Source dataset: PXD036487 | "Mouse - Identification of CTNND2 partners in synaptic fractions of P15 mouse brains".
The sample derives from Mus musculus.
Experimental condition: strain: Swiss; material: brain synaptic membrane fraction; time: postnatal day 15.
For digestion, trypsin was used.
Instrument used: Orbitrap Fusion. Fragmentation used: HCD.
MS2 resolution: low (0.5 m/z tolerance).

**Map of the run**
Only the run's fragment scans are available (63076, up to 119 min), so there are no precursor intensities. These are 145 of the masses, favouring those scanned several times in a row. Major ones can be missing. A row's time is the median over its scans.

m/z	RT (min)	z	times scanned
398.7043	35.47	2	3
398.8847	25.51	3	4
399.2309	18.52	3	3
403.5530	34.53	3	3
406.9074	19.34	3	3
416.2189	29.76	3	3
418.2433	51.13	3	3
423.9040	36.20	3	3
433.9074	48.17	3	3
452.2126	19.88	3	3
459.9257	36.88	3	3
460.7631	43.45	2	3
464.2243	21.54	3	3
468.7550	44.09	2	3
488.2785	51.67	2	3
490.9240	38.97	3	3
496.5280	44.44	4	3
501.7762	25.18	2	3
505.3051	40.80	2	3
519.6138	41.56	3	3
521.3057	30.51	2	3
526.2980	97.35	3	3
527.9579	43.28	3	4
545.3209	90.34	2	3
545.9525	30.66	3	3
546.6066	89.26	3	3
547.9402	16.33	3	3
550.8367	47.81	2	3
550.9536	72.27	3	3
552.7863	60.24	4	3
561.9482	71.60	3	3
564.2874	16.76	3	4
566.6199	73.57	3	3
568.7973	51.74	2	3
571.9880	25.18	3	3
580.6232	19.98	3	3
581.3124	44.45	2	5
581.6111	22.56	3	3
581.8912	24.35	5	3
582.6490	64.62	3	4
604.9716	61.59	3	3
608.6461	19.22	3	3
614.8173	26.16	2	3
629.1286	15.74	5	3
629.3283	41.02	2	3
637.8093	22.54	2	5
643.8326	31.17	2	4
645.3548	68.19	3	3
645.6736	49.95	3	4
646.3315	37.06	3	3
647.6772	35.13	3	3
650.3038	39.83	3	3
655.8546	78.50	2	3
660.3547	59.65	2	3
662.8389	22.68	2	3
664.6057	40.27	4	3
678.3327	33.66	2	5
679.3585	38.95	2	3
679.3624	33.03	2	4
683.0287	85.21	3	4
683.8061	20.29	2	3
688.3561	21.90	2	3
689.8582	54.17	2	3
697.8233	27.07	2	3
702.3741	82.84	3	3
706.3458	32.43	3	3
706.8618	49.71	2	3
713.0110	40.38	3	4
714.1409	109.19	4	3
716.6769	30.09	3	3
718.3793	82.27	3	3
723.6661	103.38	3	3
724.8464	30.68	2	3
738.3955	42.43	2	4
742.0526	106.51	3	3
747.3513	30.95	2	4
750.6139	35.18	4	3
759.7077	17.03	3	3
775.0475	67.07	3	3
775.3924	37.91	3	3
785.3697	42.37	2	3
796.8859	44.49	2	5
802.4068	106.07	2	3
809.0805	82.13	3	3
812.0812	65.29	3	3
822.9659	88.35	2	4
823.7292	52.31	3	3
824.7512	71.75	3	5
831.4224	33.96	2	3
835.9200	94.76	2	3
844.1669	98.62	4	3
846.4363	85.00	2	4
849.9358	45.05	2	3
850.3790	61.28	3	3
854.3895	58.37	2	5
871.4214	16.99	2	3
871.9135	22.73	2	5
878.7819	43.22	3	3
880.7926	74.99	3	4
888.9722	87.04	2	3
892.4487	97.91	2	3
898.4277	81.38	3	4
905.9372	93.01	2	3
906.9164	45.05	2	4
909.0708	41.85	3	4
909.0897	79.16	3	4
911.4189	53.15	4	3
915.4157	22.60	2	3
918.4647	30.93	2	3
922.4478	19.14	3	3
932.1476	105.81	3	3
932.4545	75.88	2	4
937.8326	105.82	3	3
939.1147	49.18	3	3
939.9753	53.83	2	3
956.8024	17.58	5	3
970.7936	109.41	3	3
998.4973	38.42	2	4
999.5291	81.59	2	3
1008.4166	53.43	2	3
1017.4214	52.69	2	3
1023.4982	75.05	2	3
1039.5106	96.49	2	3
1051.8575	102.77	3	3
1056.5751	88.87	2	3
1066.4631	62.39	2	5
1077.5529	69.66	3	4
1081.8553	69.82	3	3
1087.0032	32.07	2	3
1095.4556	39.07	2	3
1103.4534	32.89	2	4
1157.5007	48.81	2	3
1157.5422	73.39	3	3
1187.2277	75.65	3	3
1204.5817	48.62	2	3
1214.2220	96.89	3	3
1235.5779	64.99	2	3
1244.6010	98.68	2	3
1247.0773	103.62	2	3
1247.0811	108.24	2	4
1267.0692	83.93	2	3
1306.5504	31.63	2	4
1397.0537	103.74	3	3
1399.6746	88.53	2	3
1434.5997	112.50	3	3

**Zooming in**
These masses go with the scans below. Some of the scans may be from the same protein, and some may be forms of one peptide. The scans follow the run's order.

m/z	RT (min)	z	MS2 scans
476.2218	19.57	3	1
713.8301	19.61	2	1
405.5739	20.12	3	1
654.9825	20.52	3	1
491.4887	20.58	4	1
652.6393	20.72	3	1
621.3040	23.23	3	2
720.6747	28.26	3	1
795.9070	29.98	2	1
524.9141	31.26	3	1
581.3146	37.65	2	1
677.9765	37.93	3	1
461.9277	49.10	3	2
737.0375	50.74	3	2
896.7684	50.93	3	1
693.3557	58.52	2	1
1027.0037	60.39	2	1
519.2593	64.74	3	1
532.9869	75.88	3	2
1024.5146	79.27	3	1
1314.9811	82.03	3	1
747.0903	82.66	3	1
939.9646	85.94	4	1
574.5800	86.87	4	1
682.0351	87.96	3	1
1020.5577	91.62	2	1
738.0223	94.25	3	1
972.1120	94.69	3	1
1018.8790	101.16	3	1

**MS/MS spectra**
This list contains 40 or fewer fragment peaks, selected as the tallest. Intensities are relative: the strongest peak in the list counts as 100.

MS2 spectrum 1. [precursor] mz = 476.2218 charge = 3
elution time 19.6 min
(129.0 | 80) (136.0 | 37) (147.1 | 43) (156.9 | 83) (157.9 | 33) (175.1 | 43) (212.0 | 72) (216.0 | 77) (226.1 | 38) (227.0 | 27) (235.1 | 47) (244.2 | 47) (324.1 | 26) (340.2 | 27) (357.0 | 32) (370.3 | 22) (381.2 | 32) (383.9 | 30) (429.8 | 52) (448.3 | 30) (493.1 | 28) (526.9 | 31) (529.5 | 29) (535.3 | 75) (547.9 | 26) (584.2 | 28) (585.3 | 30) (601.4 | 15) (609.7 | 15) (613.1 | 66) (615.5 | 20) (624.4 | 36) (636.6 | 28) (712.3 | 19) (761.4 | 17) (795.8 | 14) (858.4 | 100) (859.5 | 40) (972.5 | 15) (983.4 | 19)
Peptide call: NENPNPHMAFQK
Posterior probability: 0.99
Close rivals: none
Fragment annotation: 147.1 (y1), 216.0 (a2), 226.1 (b2-18), 244.2 (b2), 340.2 (b3-18), 381.2 (y6^2), 429.8 (y7^2), 493.1 (y4), 535.3 (y9^2), 624.4 (y5), 761.4 (y6), 858.4 (y7), 859.5 (y7+i), 972.5 (y8)

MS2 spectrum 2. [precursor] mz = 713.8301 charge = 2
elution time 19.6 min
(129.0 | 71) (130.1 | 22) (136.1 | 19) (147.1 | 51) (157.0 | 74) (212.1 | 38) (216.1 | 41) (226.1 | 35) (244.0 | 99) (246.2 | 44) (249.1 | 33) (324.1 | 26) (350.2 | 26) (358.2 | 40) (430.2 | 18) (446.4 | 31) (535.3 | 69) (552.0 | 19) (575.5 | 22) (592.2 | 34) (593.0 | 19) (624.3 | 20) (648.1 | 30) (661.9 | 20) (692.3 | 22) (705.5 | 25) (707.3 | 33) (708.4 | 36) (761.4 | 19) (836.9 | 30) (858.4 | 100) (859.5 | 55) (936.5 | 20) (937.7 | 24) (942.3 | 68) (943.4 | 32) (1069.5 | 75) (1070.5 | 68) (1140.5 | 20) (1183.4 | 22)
Same neutral mass as scan 1, at another charge and at about the same time. The peaks in common include scan 1's b2, y1, y5, y6, y7, y7^2 and y9^2.
Peptide call: NENPNPHMAFQK
Posterior probability: 0.99
Close rivals: none
Fragment annotation: 129.0 (y1-18), 147.1 (y1), 216.1 (a2), 226.1 (b2-18), 244.0 (b2), 358.2 (b3), 430.2 (y7^2), 535.3 (y9^2), 592.2 (y10^2), 624.3 (y5), 761.4 (y6), 858.4 (y7), 859.5 (y7+i), 1069.5 (y9), 1183.4 (y10)

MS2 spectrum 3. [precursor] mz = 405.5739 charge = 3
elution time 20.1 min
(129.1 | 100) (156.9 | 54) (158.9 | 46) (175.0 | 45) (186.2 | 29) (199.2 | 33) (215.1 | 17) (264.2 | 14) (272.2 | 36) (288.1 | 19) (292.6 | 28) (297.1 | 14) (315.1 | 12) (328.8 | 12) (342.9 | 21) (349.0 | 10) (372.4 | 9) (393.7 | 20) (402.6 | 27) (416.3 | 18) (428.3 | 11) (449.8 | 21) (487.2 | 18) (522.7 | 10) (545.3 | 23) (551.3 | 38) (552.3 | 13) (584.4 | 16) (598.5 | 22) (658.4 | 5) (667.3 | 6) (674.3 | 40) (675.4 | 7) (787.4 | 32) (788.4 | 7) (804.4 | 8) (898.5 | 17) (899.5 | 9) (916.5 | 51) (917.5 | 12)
Peptide call: LGKEIEEKLR
Posterior probability: 0.99
Close rivals: none
Fragment annotation: 175.0 (y1), 215.1 (b4^2), 288.1 (y2), 328.8 (y5-18^2), 349.0 (y8^3), 416.3 (y3), 428.3 (b4), 449.8 (y7-18^2), 522.7 (y8^2), 545.3 (y4), 551.3 (y9^2), 674.3 (y5), 675.4 (y5+i), 787.4 (y6), 788.4 (y6+i), 916.5 (y7), 917.5 (y7+i)

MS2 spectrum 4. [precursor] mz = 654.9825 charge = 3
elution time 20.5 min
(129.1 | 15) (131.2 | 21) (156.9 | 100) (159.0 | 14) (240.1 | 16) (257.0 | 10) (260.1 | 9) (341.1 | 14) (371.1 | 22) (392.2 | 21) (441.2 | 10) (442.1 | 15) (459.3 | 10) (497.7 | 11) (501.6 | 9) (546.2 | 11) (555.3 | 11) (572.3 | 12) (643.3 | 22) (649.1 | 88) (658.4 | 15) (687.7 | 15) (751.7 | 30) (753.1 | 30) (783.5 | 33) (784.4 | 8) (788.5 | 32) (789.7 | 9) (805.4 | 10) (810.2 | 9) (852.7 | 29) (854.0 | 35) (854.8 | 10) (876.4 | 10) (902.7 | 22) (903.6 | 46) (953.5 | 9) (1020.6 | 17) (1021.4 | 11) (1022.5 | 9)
Peptide call: QQMALQDKGSAFSTEHGK
Posterior probability: 0.99
Close rivals: none
Fragment annotation: 129.1 (y1-18 or b2^2), 240.1 (b2-17), 257.0 (b2), 341.1 (y3), 371.1 (b3-17), 441.2 (b4-18), 442.1 (b4-17), 459.3 (b4), 555.3 (b5-17), 572.3 (b5), 649.1 (prec-18^3), 658.4 (y6), 753.1 (y14^2), 788.5 (y15^2), 805.4 (y7), 854.0 (y16^2), 876.4 (y8), 1020.6 (y10), 1021.4 (y10+i)

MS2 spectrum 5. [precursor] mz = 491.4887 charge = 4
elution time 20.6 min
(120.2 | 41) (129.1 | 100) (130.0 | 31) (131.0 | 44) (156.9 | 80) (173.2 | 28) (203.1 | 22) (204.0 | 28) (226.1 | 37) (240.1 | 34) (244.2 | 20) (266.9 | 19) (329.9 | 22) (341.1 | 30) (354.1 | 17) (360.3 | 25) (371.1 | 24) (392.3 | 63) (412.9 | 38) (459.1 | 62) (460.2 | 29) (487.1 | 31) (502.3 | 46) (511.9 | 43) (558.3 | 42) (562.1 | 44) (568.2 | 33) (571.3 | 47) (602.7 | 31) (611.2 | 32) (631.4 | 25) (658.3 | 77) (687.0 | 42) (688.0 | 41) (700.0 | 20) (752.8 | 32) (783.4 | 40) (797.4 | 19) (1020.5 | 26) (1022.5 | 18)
The same neutral mass as scan 4, in a different charge state and at about the same time. Recurring here: that scan's b4, y3, y6, y10 and y14^2.
Peptide call: QQMALQDKGSAFSTEHGK
Posterior probability: 0.90
Close rivals: none
Fragment annotation: 120.2 (imm(F)), 129.1 (y1-18 or b2^2), 204.0 (y2), 329.9 (y6^2), 341.1 (y3), 360.3 (a3), 371.1 (b3-17), 459.1 (b4), 487.1 (prec-18^4), 571.3 (y5), 658.3 (y6), 752.8 (y14^2), 797.4 (b7-18), 1020.5 (y10)

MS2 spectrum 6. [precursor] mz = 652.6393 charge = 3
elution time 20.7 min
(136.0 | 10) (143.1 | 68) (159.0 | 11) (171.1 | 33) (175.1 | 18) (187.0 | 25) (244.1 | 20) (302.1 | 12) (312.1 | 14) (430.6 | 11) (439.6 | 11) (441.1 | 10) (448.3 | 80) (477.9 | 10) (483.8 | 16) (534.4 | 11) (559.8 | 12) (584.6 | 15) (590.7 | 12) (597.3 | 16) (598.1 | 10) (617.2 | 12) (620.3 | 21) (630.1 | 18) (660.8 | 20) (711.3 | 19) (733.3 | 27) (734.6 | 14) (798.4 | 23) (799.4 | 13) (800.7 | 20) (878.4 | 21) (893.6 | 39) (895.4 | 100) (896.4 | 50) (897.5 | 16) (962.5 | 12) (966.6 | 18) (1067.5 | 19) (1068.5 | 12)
Peptide call: GLGEDQSTTTAPSNGVEHR
Posterior probability: 0.99
Close rivals: none
Fragment annotation: 143.1 (a2), 171.1 (b2), 175.1 (y1), 312.1 (y2), 441.1 (y3), 448.3 (y8^2), 483.8 (y9^2), 534.4 (y10^2), 597.3 (y5), 711.3 (y6), 798.4 (y7), 799.4 (y7+i), 800.7 (y15^2), 878.4 (y8-17), 893.6 (y17^2), 895.4 (y8), 896.4 (y8+i), 966.6 (y9), 1067.5 (y10), 1068.5 (y10+i)

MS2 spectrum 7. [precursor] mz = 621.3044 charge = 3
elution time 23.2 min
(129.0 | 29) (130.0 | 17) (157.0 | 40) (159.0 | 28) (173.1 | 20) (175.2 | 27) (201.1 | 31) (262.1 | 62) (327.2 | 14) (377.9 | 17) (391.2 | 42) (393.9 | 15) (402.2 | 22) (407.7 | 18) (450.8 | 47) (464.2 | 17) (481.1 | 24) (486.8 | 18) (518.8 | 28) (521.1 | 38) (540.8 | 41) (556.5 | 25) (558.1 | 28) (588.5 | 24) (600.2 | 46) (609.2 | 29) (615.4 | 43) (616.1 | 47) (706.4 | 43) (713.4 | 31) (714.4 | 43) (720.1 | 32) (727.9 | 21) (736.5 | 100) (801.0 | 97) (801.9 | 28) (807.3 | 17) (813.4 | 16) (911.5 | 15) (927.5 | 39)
Peptide call: NEREREIQSITDESR
Posterior probability: 0.95
Close rivals: none
Fragment annotation: 157.0 (y1-18), 175.2 (y1), 262.1 (y2), 391.2 (y3), 407.7 (b6^2), 464.2 (b7^2), 615.4 (prec-18^3), 720.1 (y6), 736.5 (b12^2), 801.0 (b13^2), 807.3 (y7), 927.5 (b7)

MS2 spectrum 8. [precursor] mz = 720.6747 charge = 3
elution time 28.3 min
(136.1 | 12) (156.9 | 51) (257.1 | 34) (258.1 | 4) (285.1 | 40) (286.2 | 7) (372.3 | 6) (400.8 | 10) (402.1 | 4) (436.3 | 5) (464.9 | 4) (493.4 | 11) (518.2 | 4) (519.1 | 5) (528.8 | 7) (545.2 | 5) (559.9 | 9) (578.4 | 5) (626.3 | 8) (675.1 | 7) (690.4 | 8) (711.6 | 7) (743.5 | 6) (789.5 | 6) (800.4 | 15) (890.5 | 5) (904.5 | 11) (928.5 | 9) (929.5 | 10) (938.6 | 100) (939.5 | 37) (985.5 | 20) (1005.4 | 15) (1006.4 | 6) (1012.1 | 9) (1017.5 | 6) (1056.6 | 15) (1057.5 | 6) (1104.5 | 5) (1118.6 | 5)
Peptide call: HFPYEESDVAGGAGPQSQRK
Posterior probability: 0.99
Close rivals: none
Fragment annotation: 136.1 (imm(Y)), 257.1 (a2), 285.1 (b2), 372.3 (y6^2), 400.8 (y7^2), 436.3 (y8^2), 464.9 (y9^2), 493.4 (y10^2), 518.2 (y4), 528.8 (y11^2), 545.2 (b4), 578.4 (y12^2), 675.1 (y19^3), 743.5 (y6), 800.4 (y7), 928.5 (y9), 929.5 (b18^2), 938.6 (y18^2), 985.5 (y10), 1005.4 (b8), 1006.4 (b8+i), 1012.1 (y19^2), 1056.6 (y11), 1057.5 (y11+i), 1104.5 (b9)

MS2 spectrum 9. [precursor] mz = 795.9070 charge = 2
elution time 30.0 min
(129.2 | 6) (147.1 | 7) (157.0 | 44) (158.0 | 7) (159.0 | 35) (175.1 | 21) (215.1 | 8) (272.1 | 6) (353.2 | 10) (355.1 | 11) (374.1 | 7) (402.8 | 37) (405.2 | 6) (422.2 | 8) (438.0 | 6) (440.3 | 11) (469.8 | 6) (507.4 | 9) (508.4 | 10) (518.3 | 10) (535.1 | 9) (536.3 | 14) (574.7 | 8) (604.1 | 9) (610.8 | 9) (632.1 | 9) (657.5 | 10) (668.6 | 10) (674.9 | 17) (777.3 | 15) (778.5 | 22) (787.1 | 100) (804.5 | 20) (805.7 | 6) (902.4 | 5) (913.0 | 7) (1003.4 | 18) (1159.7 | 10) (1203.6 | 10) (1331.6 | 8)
Peptide call: EIQSITDESRGSIR
Posterior probability: 0.90
Close rivals: none
Fragment annotation: 157.0 (y1-18), 175.1 (y1), 215.1 (a2), 353.2 (b3-18), 402.8 (y7^2), 440.3 (b4-18), 610.8 (y11^2), 674.9 (y12^2), 787.1 (prec-18^2), 804.5 (y7), 805.7 (y7+i), 902.4 (y8-17), 1003.4 (b9), 1159.7 (b10), 1203.6 (y11-17), 1331.6 (y12-17)

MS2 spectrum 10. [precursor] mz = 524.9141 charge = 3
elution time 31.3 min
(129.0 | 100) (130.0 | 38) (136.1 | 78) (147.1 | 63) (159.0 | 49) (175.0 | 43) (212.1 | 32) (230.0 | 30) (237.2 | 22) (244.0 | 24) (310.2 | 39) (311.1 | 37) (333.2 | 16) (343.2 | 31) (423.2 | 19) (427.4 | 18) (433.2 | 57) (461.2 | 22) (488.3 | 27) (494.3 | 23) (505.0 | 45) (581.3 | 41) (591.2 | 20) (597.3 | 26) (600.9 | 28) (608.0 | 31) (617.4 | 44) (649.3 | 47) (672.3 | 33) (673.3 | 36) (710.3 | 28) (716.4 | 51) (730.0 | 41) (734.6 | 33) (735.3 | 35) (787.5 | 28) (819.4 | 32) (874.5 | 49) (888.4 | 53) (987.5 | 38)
Peptide call: NDENRSFEGTLYK
Posterior probability: 0.99
Close rivals: none
Fragment annotation: 129.0 (y1-18), 136.1 (imm(Y)), 147.1 (y1), 212.1 (b2-18 or y3^2), 230.0 (b2), 237.2 (b4^2), 310.2 (y2), 423.2 (y3), 581.3 (y5), 608.0 (y10^2), 672.3 (y11^2), 710.3 (y6), 716.4 (b6), 730.0 (y12^2)

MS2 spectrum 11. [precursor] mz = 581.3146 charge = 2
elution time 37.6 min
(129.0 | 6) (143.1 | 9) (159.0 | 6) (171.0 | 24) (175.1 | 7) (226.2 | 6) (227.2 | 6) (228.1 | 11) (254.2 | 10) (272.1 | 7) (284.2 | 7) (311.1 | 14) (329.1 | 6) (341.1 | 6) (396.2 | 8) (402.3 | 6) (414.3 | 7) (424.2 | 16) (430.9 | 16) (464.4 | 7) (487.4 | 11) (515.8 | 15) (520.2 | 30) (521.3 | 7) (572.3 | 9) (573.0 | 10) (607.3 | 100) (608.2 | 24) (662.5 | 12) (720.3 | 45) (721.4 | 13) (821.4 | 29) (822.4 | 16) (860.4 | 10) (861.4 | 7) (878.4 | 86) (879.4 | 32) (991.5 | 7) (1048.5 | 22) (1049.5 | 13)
Peptide call: LGLGTISGNSSR
Posterior probability: 0.99
Close rivals: none
Fragment annotation: 143.1 (a2), 171.0 (b2), 175.1 (y1), 284.2 (b3), 341.1 (b4), 402.3 (y8-18^2), 414.3 (a5), 424.2 (b5-18), 430.9 (y9-18^2), 487.4 (y10-18^2), 515.8 (y11-18^2), 520.2 (y5), 521.3 (y5+i), 572.3 (prec-18^2), 607.3 (y6), 608.2 (y6+i), 720.3 (y7), 721.4 (y7+i), 821.4 (y8), 822.4 (y8+i), 860.4 (y9-18), 878.4 (y9), 879.4 (y9+i), 991.5 (y10), 1048.5 (y11), 1049.5 (y11+i)

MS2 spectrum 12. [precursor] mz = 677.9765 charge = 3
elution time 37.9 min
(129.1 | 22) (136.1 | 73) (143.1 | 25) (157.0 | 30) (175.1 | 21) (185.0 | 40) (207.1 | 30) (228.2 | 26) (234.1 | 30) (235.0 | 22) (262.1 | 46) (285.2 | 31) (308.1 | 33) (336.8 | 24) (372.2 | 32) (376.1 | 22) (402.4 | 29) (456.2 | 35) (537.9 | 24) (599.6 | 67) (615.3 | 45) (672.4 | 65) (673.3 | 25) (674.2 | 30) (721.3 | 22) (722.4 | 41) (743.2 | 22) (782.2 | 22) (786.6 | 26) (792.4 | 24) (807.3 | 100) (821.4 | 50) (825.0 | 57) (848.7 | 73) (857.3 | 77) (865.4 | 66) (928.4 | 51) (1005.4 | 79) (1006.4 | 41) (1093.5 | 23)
Against scan 8, this peptide measures about 128.09 Da lighter. Recurring here: that scan's b2 and b8. Moved by the same mass, divided by the ion's charge: scan 8's b18^2 to 865.4 (b17^2 here), y6 to 615.3 (y5 here), y6^2 to 308.1 (y5^2 here), y7 to 672.4 (y6 here), y7^2 to 336.8 (y6^2 here).
Peptide call: HFPYEESDVAGGAGPQSQR
Posterior probability: 0.99
Close rivals: none
Fragment annotation: 136.1 (imm(Y)), 143.1 (b2^2), 157.0 (y1-18), 175.1 (y1), 285.2 (b2), 308.1 (y5^2), 336.8 (y6^2), 402.4 (b6^2), 615.3 (y5), 672.4 (y6), 673.3 (y6+i), 674.2 (b5), 743.2 (y7), 857.3 (y9), 865.4 (b17^2), 928.4 (y10), 1005.4 (b8), 1006.4 (b8+i)

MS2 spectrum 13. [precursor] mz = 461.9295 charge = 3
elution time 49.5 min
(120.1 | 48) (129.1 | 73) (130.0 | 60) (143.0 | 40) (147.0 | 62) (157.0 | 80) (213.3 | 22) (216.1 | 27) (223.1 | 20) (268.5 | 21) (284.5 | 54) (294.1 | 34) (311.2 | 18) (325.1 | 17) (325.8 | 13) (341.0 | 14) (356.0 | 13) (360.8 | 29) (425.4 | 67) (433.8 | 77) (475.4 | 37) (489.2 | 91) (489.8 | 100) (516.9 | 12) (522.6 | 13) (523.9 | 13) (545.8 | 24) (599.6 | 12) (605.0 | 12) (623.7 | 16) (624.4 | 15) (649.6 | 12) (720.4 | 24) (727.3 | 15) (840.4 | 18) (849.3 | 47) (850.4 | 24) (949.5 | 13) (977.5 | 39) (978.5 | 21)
Peptide call: HIRELAEQLFK
Posterior probability: 0.98
Close rivals: none
Fragment annotation: 120.1 (imm(F)), 129.1 (y1-18), 147.0 (y1), 223.1 (a2), 268.5 (b4^2 or y4^2), 294.1 (y2), 325.1 (b5^2), 360.8 (b6^2), 425.4 (b7^2), 489.2 (y8^2 or b8^2), 545.8 (b9^2), 623.7 (y10^2), 720.4 (b6), 849.3 (b7), 850.4 (b7+i), 977.5 (y8 or b8)

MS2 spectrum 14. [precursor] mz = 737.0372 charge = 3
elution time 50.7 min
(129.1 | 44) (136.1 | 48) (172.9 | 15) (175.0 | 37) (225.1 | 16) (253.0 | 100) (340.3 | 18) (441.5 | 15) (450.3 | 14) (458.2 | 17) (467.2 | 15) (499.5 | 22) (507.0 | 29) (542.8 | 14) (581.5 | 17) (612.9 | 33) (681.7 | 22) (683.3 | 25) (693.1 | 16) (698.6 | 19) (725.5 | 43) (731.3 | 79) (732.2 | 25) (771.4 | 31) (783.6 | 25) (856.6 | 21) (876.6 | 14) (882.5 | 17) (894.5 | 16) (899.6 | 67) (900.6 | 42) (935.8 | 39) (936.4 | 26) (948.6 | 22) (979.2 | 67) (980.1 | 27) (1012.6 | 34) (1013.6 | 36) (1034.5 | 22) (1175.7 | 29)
Peptide call: DHSASFSNSTYLQNQLLKR
Posterior probability: 0.99
Close rivals: none
Fragment annotation: 136.1 (imm(Y)), 175.0 (y1), 225.1 (a2), 253.0 (b2), 340.3 (b3), 450.3 (y7^2), 458.2 (b9-18^2), 467.2 (b9^2), 507.0 (y8^2), 731.3 (prec-18^3), 771.4 (y6), 856.6 (y14^2), 882.5 (y7-17), 899.6 (y7), 900.6 (y7+i), 935.8 (y16^2), 979.2 (y17^2), 1012.6 (y8), 1034.5 (b10), 1175.7 (y9)

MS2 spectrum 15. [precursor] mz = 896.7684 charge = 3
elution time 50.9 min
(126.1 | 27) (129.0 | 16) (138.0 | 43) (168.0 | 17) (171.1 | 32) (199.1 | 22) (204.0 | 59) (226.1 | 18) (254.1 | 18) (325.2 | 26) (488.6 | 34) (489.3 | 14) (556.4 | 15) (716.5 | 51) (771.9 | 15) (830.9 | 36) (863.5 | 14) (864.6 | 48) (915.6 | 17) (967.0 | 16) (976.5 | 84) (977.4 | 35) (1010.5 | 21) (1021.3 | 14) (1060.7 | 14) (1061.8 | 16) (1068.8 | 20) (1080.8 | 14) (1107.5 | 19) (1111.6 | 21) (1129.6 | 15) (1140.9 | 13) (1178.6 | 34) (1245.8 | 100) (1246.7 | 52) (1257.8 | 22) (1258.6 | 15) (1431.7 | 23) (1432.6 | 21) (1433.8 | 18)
Peptide call: TPPPSYNSALTQPGVAMPTSGDSERK
Posterior probability: 0.90
Close rivals: none
Fragment annotation: 171.1 (a2), 199.1 (b2), 716.5 (y14^2), 830.9 (y16^2), 863.5 (y25^3), 915.6 (b9), 976.5 (y9), 977.4 (y9+i), 1010.5 (b10-18), 1107.5 (y10), 1111.6 (b11-18), 1129.6 (b11), 1178.6 (y11), 1245.8 (y24^2), 1431.7 (y14), 1432.6 (y14+i)

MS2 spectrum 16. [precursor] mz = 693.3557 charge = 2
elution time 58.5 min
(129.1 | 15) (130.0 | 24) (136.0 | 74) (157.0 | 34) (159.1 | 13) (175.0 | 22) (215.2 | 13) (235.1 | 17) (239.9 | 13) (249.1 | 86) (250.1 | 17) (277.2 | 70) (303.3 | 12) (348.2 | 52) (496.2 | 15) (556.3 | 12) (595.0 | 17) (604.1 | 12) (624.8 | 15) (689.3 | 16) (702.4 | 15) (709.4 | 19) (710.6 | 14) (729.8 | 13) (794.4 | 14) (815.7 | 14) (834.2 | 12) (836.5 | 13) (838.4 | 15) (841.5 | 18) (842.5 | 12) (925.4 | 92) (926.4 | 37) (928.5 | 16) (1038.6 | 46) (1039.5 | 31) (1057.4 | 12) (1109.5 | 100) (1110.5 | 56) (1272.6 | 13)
Peptide call: IYALSENVSSFR
Posterior probability: 0.99
Close rivals: none
Fragment annotation: 136.0 (imm(Y)), 175.0 (y1), 249.1 (a2), 277.2 (b2), 348.2 (b3), 496.2 (y4), 709.4 (y6), 838.4 (y7), 925.4 (y8), 926.4 (y8+i), 1038.6 (y9), 1039.5 (y9+i), 1109.5 (y10), 1110.5 (y10+i), 1272.6 (y11)

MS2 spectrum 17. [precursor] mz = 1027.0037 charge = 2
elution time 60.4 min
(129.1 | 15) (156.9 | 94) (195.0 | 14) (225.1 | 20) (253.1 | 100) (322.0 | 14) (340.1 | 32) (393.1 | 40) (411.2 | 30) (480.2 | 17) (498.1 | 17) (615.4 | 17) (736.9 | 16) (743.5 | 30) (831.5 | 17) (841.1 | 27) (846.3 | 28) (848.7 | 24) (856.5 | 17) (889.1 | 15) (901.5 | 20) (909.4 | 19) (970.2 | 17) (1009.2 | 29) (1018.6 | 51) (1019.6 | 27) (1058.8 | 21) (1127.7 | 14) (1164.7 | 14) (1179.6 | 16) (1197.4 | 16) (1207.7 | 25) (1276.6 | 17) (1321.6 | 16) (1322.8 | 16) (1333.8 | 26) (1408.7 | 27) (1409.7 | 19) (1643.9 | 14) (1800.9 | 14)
Relative to scan 14, the neutral mass is about 156.10 Da lighter. Recurring here: that scan's b2 and b3. Moved by the same mass: scan 14's y6 to 615.4 (y5 here), y7 to 743.5 (y6 here), y8 to 856.5 (y7 here), y9 to 1019.6 (y8 here).
Peptide call: DHSASFSNSTYLQNQLLK
Posterior probability: 0.99
Close rivals: none
Fragment annotation: 129.1 (y1-18), 225.1 (a2), 253.1 (b2), 322.0 (b3-18), 340.1 (b3), 393.1 (b4-18), 411.2 (b4), 480.2 (b5-18), 498.1 (b5), 615.4 (y5), 743.5 (y6), 841.1 (b15^2), 846.3 (b8), 848.7 (y15-18^2), 856.5 (y7), 1019.6 (y8), 1179.6 (b11-18), 1197.4 (b11), 1207.7 (y10), 1321.6 (y11), 1322.8 (y11+i), 1408.7 (y12), 1409.7 (y12+i), 1800.9 (y16)

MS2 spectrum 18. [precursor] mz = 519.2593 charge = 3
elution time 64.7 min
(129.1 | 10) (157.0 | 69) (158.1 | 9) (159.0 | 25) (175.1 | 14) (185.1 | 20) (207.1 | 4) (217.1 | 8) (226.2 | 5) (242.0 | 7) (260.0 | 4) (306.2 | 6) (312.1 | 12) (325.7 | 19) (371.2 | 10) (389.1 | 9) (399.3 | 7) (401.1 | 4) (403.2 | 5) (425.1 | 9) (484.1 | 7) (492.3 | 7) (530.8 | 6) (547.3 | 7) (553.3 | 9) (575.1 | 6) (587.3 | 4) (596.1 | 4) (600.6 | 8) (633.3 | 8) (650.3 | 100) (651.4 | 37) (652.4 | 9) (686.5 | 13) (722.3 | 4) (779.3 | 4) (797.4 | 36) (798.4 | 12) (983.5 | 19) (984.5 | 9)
Peptide call: ALGDSEWFPQLHR
Posterior probability: 0.99
Close rivals: none
Fragment annotation: 157.0 (a2 or y1-18), 159.0 (imm(W)), 175.1 (y1), 185.1 (b2), 242.0 (b3), 312.1 (y2), 325.7 (y5^2), 371.2 (b7-18^2), 399.3 (y6^2), 425.1 (y3), 492.3 (y7^2), 553.3 (y4), 633.3 (y5-17), 650.3 (y5), 651.4 (y5+i), 686.5 (y11^2), 797.4 (y6), 798.4 (y6+i), 983.5 (y7), 984.5 (y7+i)

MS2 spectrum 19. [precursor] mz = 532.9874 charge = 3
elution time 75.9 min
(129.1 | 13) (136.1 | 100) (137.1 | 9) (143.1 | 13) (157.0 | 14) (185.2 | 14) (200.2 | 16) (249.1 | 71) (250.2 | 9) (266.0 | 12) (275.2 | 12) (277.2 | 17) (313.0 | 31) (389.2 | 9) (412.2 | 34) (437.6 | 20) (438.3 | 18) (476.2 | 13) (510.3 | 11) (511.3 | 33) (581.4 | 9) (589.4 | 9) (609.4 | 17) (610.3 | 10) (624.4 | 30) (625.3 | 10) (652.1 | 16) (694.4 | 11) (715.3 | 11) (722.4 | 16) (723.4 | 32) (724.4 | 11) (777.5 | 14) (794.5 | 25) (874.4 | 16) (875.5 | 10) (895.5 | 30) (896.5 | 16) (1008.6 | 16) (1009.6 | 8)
Peptide call: YLQALLTAVIVHQK
Posterior probability: 0.99
Close rivals: none
Fragment annotation: 129.1 (y1-18), 136.1 (imm(Y)), 249.1 (a2), 275.2 (y2), 277.2 (b2), 412.2 (y3), 437.6 (b8^2), 476.2 (b4), 511.3 (y4), 589.4 (b5), 624.4 (y5), 625.3 (y5+i), 723.4 (y6), 724.4 (y6+i), 777.5 (y7-17), 794.5 (y7), 874.4 (b8), 875.5 (b8+i), 895.5 (y8), 896.5 (y8+i), 1008.6 (y9), 1009.6 (y9+i)

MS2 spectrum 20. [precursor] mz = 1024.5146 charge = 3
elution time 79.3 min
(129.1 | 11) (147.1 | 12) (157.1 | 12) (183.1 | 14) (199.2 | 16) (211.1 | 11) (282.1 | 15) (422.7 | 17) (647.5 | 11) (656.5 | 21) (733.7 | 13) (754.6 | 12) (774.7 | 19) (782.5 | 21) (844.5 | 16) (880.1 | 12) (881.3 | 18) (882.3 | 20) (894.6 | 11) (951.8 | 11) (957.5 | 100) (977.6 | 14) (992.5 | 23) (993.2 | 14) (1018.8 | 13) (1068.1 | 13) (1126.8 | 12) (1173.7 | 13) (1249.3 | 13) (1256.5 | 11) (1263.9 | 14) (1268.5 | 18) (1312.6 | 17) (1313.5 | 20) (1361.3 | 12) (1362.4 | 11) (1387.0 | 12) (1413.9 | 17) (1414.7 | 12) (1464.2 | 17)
Peptide call: SDPFLELYRVNDDGSEQLVYRTEVVK
Posterior probability: 0.90
Close rivals: none
Fragment annotation: 129.1 (y1-18), 147.1 (y1), 282.1 (b3-18), 754.6 (y13^2), 894.6 (y7), 957.5 (y24^3), 1018.8 (prec-18^3), 1249.3 (b21^2), 1256.5 (y21^2), 1313.5 (y22^2), 1387.0 (y23^2), 1413.9 (b24^2)

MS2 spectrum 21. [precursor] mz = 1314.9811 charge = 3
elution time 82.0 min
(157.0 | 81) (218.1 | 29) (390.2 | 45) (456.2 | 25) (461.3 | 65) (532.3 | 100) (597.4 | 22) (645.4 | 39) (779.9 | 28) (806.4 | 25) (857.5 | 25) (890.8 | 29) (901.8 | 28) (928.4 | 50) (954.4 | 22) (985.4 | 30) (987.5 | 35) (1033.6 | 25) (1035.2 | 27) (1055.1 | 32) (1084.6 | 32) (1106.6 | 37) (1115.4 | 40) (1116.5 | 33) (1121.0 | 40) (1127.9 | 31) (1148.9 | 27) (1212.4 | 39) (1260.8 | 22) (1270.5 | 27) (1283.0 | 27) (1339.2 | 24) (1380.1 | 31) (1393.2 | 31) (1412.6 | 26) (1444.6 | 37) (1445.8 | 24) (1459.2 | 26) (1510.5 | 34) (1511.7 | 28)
Peptide call: SSQKPTVSITQTQDGSPVYCLEFNSQQTQLLAAGDAK selected as M+2
Posterior probability: 0.85
Close rivals: none
Fragment annotation: 157.0 (b2-18), 218.1 (y2), 390.2 (y4), 461.3 (y5), 532.3 (y6), 645.4 (y7), 779.9 (b15^2), 928.4 (b9), 987.5 (y10), 1115.4 (y11), 1116.5 (y11+i), 1148.9 (y21^2), 1444.6 (y14)

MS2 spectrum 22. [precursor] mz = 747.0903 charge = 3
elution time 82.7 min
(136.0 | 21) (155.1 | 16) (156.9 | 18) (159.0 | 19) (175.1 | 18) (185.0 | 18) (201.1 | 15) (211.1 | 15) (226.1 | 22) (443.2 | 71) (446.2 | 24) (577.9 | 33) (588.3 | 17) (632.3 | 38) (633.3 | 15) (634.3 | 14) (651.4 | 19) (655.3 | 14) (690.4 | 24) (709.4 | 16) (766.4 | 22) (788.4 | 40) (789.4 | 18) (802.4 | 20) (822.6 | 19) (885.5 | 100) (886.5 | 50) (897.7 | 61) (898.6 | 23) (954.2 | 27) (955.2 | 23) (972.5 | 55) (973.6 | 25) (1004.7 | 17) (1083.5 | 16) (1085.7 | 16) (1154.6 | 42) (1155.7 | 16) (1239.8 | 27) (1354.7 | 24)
Peptide call: GSSTLTVRPALALSPGVWASLR
Posterior probability: 0.99
Close rivals: none
Fragment annotation: 159.0 (imm(W)), 175.1 (y1), 443.2 (y8^2), 446.2 (y4 or b5), 577.9 (b12^2), 632.3 (y5), 633.3 (y5+i), 788.4 (y7), 789.4 (y7+i), 802.4 (b8), 885.5 (y8), 886.5 (y8+i), 897.7 (y17^2 or b18^2), 954.2 (y18^2), 972.5 (y9), 973.6 (y9+i), 1004.7 (y19^2), 1083.5 (b11), 1085.7 (y10), 1154.6 (b12), 1155.7 (b12+i), 1354.7 (b14)

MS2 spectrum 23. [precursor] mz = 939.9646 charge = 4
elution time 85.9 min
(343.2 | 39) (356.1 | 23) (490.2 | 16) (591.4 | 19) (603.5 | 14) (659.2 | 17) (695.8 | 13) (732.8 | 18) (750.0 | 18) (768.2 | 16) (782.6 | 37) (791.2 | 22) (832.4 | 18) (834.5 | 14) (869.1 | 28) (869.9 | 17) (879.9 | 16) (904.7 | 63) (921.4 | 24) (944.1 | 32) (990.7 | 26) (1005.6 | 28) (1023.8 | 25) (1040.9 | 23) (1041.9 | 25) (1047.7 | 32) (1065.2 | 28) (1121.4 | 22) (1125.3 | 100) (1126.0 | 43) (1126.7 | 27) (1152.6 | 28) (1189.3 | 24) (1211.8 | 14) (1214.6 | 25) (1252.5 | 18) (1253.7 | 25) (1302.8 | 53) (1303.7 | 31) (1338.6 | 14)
Peptide call: THADAQVQTEAPEEPAAMAPVSQYDTLRLEAFLR selected as M+1
Posterior probability: 0.90
Close rivals: none
Fragment annotation: 834.5 (b8-17), 869.1 (y23^3), 904.7 (y7), 1005.6 (y17^2), 1023.8 (b20^2), 1040.9 (y18^2), 1125.3 (y20^2), 1152.6 (b11), 1302.8 (y23^2), 1338.6 (y24^2)

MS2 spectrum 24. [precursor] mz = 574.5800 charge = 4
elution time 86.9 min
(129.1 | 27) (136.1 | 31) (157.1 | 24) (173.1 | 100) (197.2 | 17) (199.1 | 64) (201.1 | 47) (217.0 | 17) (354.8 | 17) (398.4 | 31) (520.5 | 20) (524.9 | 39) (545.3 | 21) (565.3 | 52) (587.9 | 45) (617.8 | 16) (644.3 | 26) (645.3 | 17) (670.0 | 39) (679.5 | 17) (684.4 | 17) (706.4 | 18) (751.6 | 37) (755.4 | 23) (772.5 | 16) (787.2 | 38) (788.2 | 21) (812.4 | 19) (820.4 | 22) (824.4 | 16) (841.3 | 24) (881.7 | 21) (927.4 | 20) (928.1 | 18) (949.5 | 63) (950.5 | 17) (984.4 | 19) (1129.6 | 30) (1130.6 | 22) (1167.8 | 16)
Peptide call: LLQAISRDGIVPFLQVFGHGK
Posterior probability: 0.90
Close rivals: none
Fragment annotation: 129.1 (y1-18), 199.1 (a2), 398.4 (y4), 545.3 (y5), 565.3 (y10^2), 644.3 (y6), 706.4 (b13^2), 755.4 (y7-17), 772.5 (y7), 949.5 (b17^2), 1129.6 (y10), 1130.6 (y10+i)

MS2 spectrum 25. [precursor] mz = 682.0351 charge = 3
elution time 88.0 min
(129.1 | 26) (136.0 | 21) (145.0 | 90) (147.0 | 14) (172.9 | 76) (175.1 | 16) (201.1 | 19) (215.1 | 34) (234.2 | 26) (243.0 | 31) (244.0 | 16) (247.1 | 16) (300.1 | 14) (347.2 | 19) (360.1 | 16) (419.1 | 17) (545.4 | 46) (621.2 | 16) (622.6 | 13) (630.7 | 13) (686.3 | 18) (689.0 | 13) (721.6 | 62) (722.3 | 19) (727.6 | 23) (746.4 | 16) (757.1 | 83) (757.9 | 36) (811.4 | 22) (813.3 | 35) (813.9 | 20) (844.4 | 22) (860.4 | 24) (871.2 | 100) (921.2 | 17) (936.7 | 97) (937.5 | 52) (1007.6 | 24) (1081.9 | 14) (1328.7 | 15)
Peptide call: TAMDLAAEQLRLWPTLSK
Posterior probability: 0.99
Close rivals: none
Fragment annotation: 129.1 (y1-18), 145.0 (a2), 147.0 (y1), 172.9 (b2), 234.2 (y2), 347.2 (y3), 419.1 (b4), 545.4 (y5), 621.2 (y10^2), 686.3 (y11^2), 721.6 (y12^2), 757.1 (y13^2), 813.3 (y14^2), 844.4 (y7), 871.2 (y15^2), 936.7 (y16^2)

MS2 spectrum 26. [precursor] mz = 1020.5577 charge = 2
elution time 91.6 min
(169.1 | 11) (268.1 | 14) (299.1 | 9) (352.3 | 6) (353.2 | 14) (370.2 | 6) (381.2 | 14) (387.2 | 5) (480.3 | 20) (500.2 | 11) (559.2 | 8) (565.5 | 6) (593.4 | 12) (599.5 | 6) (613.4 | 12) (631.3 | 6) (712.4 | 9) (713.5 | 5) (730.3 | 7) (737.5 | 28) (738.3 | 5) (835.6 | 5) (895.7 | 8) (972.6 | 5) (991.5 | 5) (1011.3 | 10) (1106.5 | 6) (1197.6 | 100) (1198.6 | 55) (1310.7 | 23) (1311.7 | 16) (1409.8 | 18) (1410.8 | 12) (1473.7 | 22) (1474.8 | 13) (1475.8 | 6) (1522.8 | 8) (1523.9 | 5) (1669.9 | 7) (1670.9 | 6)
Peptide call: SYPGLLVIPQAVQDSSLPR
Posterior probability: 0.90
Close rivals: none
Fragment annotation: 387.2 (b4-18), 500.2 (b5-18), 559.2 (y5), 599.5 (y11^2), 613.4 (b6-18), 631.3 (b6), 712.4 (b7-18), 713.5 (b7-18+i), 730.3 (b7), 895.7 (y17^2), 972.6 (y9), 1011.3 (prec-18^2), 1197.6 (y11), 1198.6 (y11+i), 1310.7 (y12), 1311.7 (y12+i), 1409.8 (y13), 1410.8 (y13+i), 1522.8 (y14), 1523.9 (y14+i)

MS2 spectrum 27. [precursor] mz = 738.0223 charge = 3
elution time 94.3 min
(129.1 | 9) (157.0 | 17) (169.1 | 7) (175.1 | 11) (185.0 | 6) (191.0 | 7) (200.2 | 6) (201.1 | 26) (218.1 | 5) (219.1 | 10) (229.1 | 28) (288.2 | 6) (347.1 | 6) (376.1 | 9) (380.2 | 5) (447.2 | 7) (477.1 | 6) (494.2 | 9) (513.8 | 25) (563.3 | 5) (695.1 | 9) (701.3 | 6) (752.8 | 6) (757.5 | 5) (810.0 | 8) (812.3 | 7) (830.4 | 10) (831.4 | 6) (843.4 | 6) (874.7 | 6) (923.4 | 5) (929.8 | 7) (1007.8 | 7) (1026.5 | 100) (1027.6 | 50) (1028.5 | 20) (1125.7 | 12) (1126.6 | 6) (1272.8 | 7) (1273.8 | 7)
Peptide call: VEFAFNCEFVPVEFHEIR
Posterior probability: 0.99
Close rivals: none
Fragment annotation: 175.1 (y1), 201.1 (a2), 229.1 (b2), 288.2 (y2), 376.1 (b3 or y9^3), 447.2 (b4), 513.8 (y8^2), 563.3 (y9^2), 752.8 (y12^2), 810.0 (y13^2), 830.4 (y6), 831.4 (y6+i), 923.4 (b8-17), 1026.5 (y8), 1027.6 (y8+i), 1125.7 (y9), 1126.6 (y9+i), 1272.8 (y10), 1273.8 (y10+i)

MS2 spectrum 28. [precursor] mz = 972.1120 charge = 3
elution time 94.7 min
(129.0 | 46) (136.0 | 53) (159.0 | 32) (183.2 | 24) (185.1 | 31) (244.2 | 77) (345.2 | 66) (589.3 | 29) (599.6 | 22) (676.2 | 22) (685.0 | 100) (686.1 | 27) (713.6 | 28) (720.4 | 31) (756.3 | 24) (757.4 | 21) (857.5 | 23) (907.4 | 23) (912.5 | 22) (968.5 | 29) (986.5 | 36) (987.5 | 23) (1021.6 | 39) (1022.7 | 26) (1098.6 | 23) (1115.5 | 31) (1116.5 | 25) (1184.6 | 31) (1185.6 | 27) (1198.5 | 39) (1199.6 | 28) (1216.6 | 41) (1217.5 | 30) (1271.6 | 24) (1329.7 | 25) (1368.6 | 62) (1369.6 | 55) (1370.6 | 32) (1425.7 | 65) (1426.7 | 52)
Peptide call: KWDYYTEETLSAGPSYDWMMLTPK selected as M+2
Posterior probability: 0.99
Close rivals: none
Fragment annotation: 129.0 (y1-18), 136.0 (imm(Y)), 159.0 (imm(W)), 244.2 (y2), 345.2 (y3), 589.3 (y5), 685.0 (y11^2), 713.6 (y12^2), 720.4 (y6), 756.3 (b5), 857.5 (b6), 968.5 (b7-18), 986.5 (b7), 987.5 (b7+i), 1021.6 (y8), 1022.7 (y8+i), 1115.5 (b8), 1116.5 (b8+i), 1184.6 (y9), 1185.6 (y9+i), 1216.6 (b9), 1217.5 (b9+i), 1271.6 (y10), 1329.7 (b10), 1368.6 (y11), 1369.6 (y11+i), 1425.7 (y12), 1426.7 (y12+i)

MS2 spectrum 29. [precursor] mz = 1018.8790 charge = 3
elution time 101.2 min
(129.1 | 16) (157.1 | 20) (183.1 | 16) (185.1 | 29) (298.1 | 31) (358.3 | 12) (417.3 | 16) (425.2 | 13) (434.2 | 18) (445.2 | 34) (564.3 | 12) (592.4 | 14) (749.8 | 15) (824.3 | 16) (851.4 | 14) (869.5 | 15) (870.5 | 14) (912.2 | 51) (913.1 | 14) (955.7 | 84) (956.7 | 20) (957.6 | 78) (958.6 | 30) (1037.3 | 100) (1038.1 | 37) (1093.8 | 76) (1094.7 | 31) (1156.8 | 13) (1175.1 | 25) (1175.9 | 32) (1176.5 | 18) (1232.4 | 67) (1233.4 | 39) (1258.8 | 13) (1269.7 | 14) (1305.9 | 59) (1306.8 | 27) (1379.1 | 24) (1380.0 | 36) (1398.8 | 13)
Peptide call: SPIFFNYLYSPVEVEALKPNVNVSSLK
Posterior probability: 0.99
Close rivals: none
Fragment annotation: 129.1 (y1-18), 157.1 (a2), 185.1 (b2), 298.1 (b3), 417.3 (y4-17 or a4), 434.2 (y4), 445.2 (b4), 564.3 (a5), 592.4 (b5), 749.8 (y14^2), 851.4 (b7-18), 869.5 (b7), 912.2 (y17^2), 955.7 (y18^2), 957.6 (y9), 958.6 (y9+i), 1037.3 (y19^2), 1093.8 (y20^2), 1175.1 (y21^2), 1232.4 (y22^2), 1269.7 (y12), 1305.9 (y23^2), 1379.1 (y24^2), 1398.8 (y13)

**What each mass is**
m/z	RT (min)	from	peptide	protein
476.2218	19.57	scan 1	NENPNPHMAFQK	Sbf2
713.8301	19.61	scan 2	NENPNPHMAFQK	Sbf2
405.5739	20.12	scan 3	LGKEIEEKLR	Uvrag
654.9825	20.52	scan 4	QQMALQDKGSAFSTEHGK	Uvrag
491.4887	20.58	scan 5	QQMALQDKGSAFSTEHGK	Uvrag
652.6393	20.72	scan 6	GLGEDQSTTTAPSNGVEHR	Sbf2
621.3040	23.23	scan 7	NEREREIQSITDESR	Slc12a5
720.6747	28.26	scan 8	HFPYEESDVAGGAGPQSQRK	Sbf2
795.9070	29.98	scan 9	EIQSITDESRGSIR	Slc12a5
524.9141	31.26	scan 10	NDENRSFEGTLYK	Sbf2
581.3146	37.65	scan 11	LGLGTISGNSSR	Sbf2
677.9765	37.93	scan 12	HFPYEESDVAGGAGPQSQR	Sbf2
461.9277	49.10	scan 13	HIRELAEQLFK	Sbf2
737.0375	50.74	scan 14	DHSASFSNSTYLQNQLLKR	Sbf2
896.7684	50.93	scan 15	TPPPSYNSALTQPGVAMPTSGDSERK	Uvrag
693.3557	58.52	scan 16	IYALSENVSSFR	Uvrag
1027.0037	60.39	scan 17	DHSASFSNSTYLQNQLLK	Sbf2
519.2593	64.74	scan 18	ALGDSEWFPQLHR	Sbf2
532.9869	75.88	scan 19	YLQALLTAVIVHQK	Sbf2
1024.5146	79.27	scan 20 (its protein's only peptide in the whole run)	SDPFLELYRVNDDGSEQLVYRTEVVK	Cpne7 (rests on one peptide)
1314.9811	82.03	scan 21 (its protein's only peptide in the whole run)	SSQKPTVSITQTQDGSPVYCLEFNSQQTQLLAAGDAK selected as M+2	Dync2i2 (rests on one peptide)
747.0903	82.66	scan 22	GSSTLTVRPALALSPGVWASLR	a variant or close relative of Sbf2
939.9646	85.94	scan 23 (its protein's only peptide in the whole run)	THADAQVQTEAPEEPAAMAPVSQYDTLRLEAFLR selected as M+1	Dync2i2 (rests on one peptide)
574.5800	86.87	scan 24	LLQAISRDGIVPFLQVFGHGK	Slc12a5
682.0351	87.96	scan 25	TAMDLAAEQLRLWPTLSK	Sbf2
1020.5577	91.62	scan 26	SYPGLLVIPQAVQDSSLPR	Sbf2
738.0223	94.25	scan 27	VEFAFNCEFVPVEFHEIR	Sbf2
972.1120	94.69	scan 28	KWDYYTEETLSAGPSYDWMMLTPK selected as M+2	Sbf2
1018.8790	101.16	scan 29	SPIFFNYLYSPVEVEALKPNVNVSSLK	Sbf2

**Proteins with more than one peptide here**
- Scans 1, 2, 6, 8, 10, 11, 12, 13, 14, 17, 18, 19, 22, 25, 26, 27, 28 and 29: 17 peptides of Myotubularin-related protein 13 (Sbf2, E9PXF8) or of its close relatives.
- Scans 3, 4, 5, 15 and 16: 4 peptides of UV radiation resistance-associated protein (Uvrag, Q8K245). These scans cover residues 215-224, 267-284, 517-542 and 679-690 of its 698 residues.
- Scans 7, 9 and 24: 3 peptides of Solute carrier family 12 member 5 (Slc12a5, Q91V14). These scans cover residues 532-552 and 947-965 of its 1138 residues.
- Scans 21 and 23: 2 peptides of Cytoplasmic dynein 2 intermediate chain 2 (Dync2i2, Q5U4F6). These scans cover residues 81-114 and 469-505 of its 537 residues.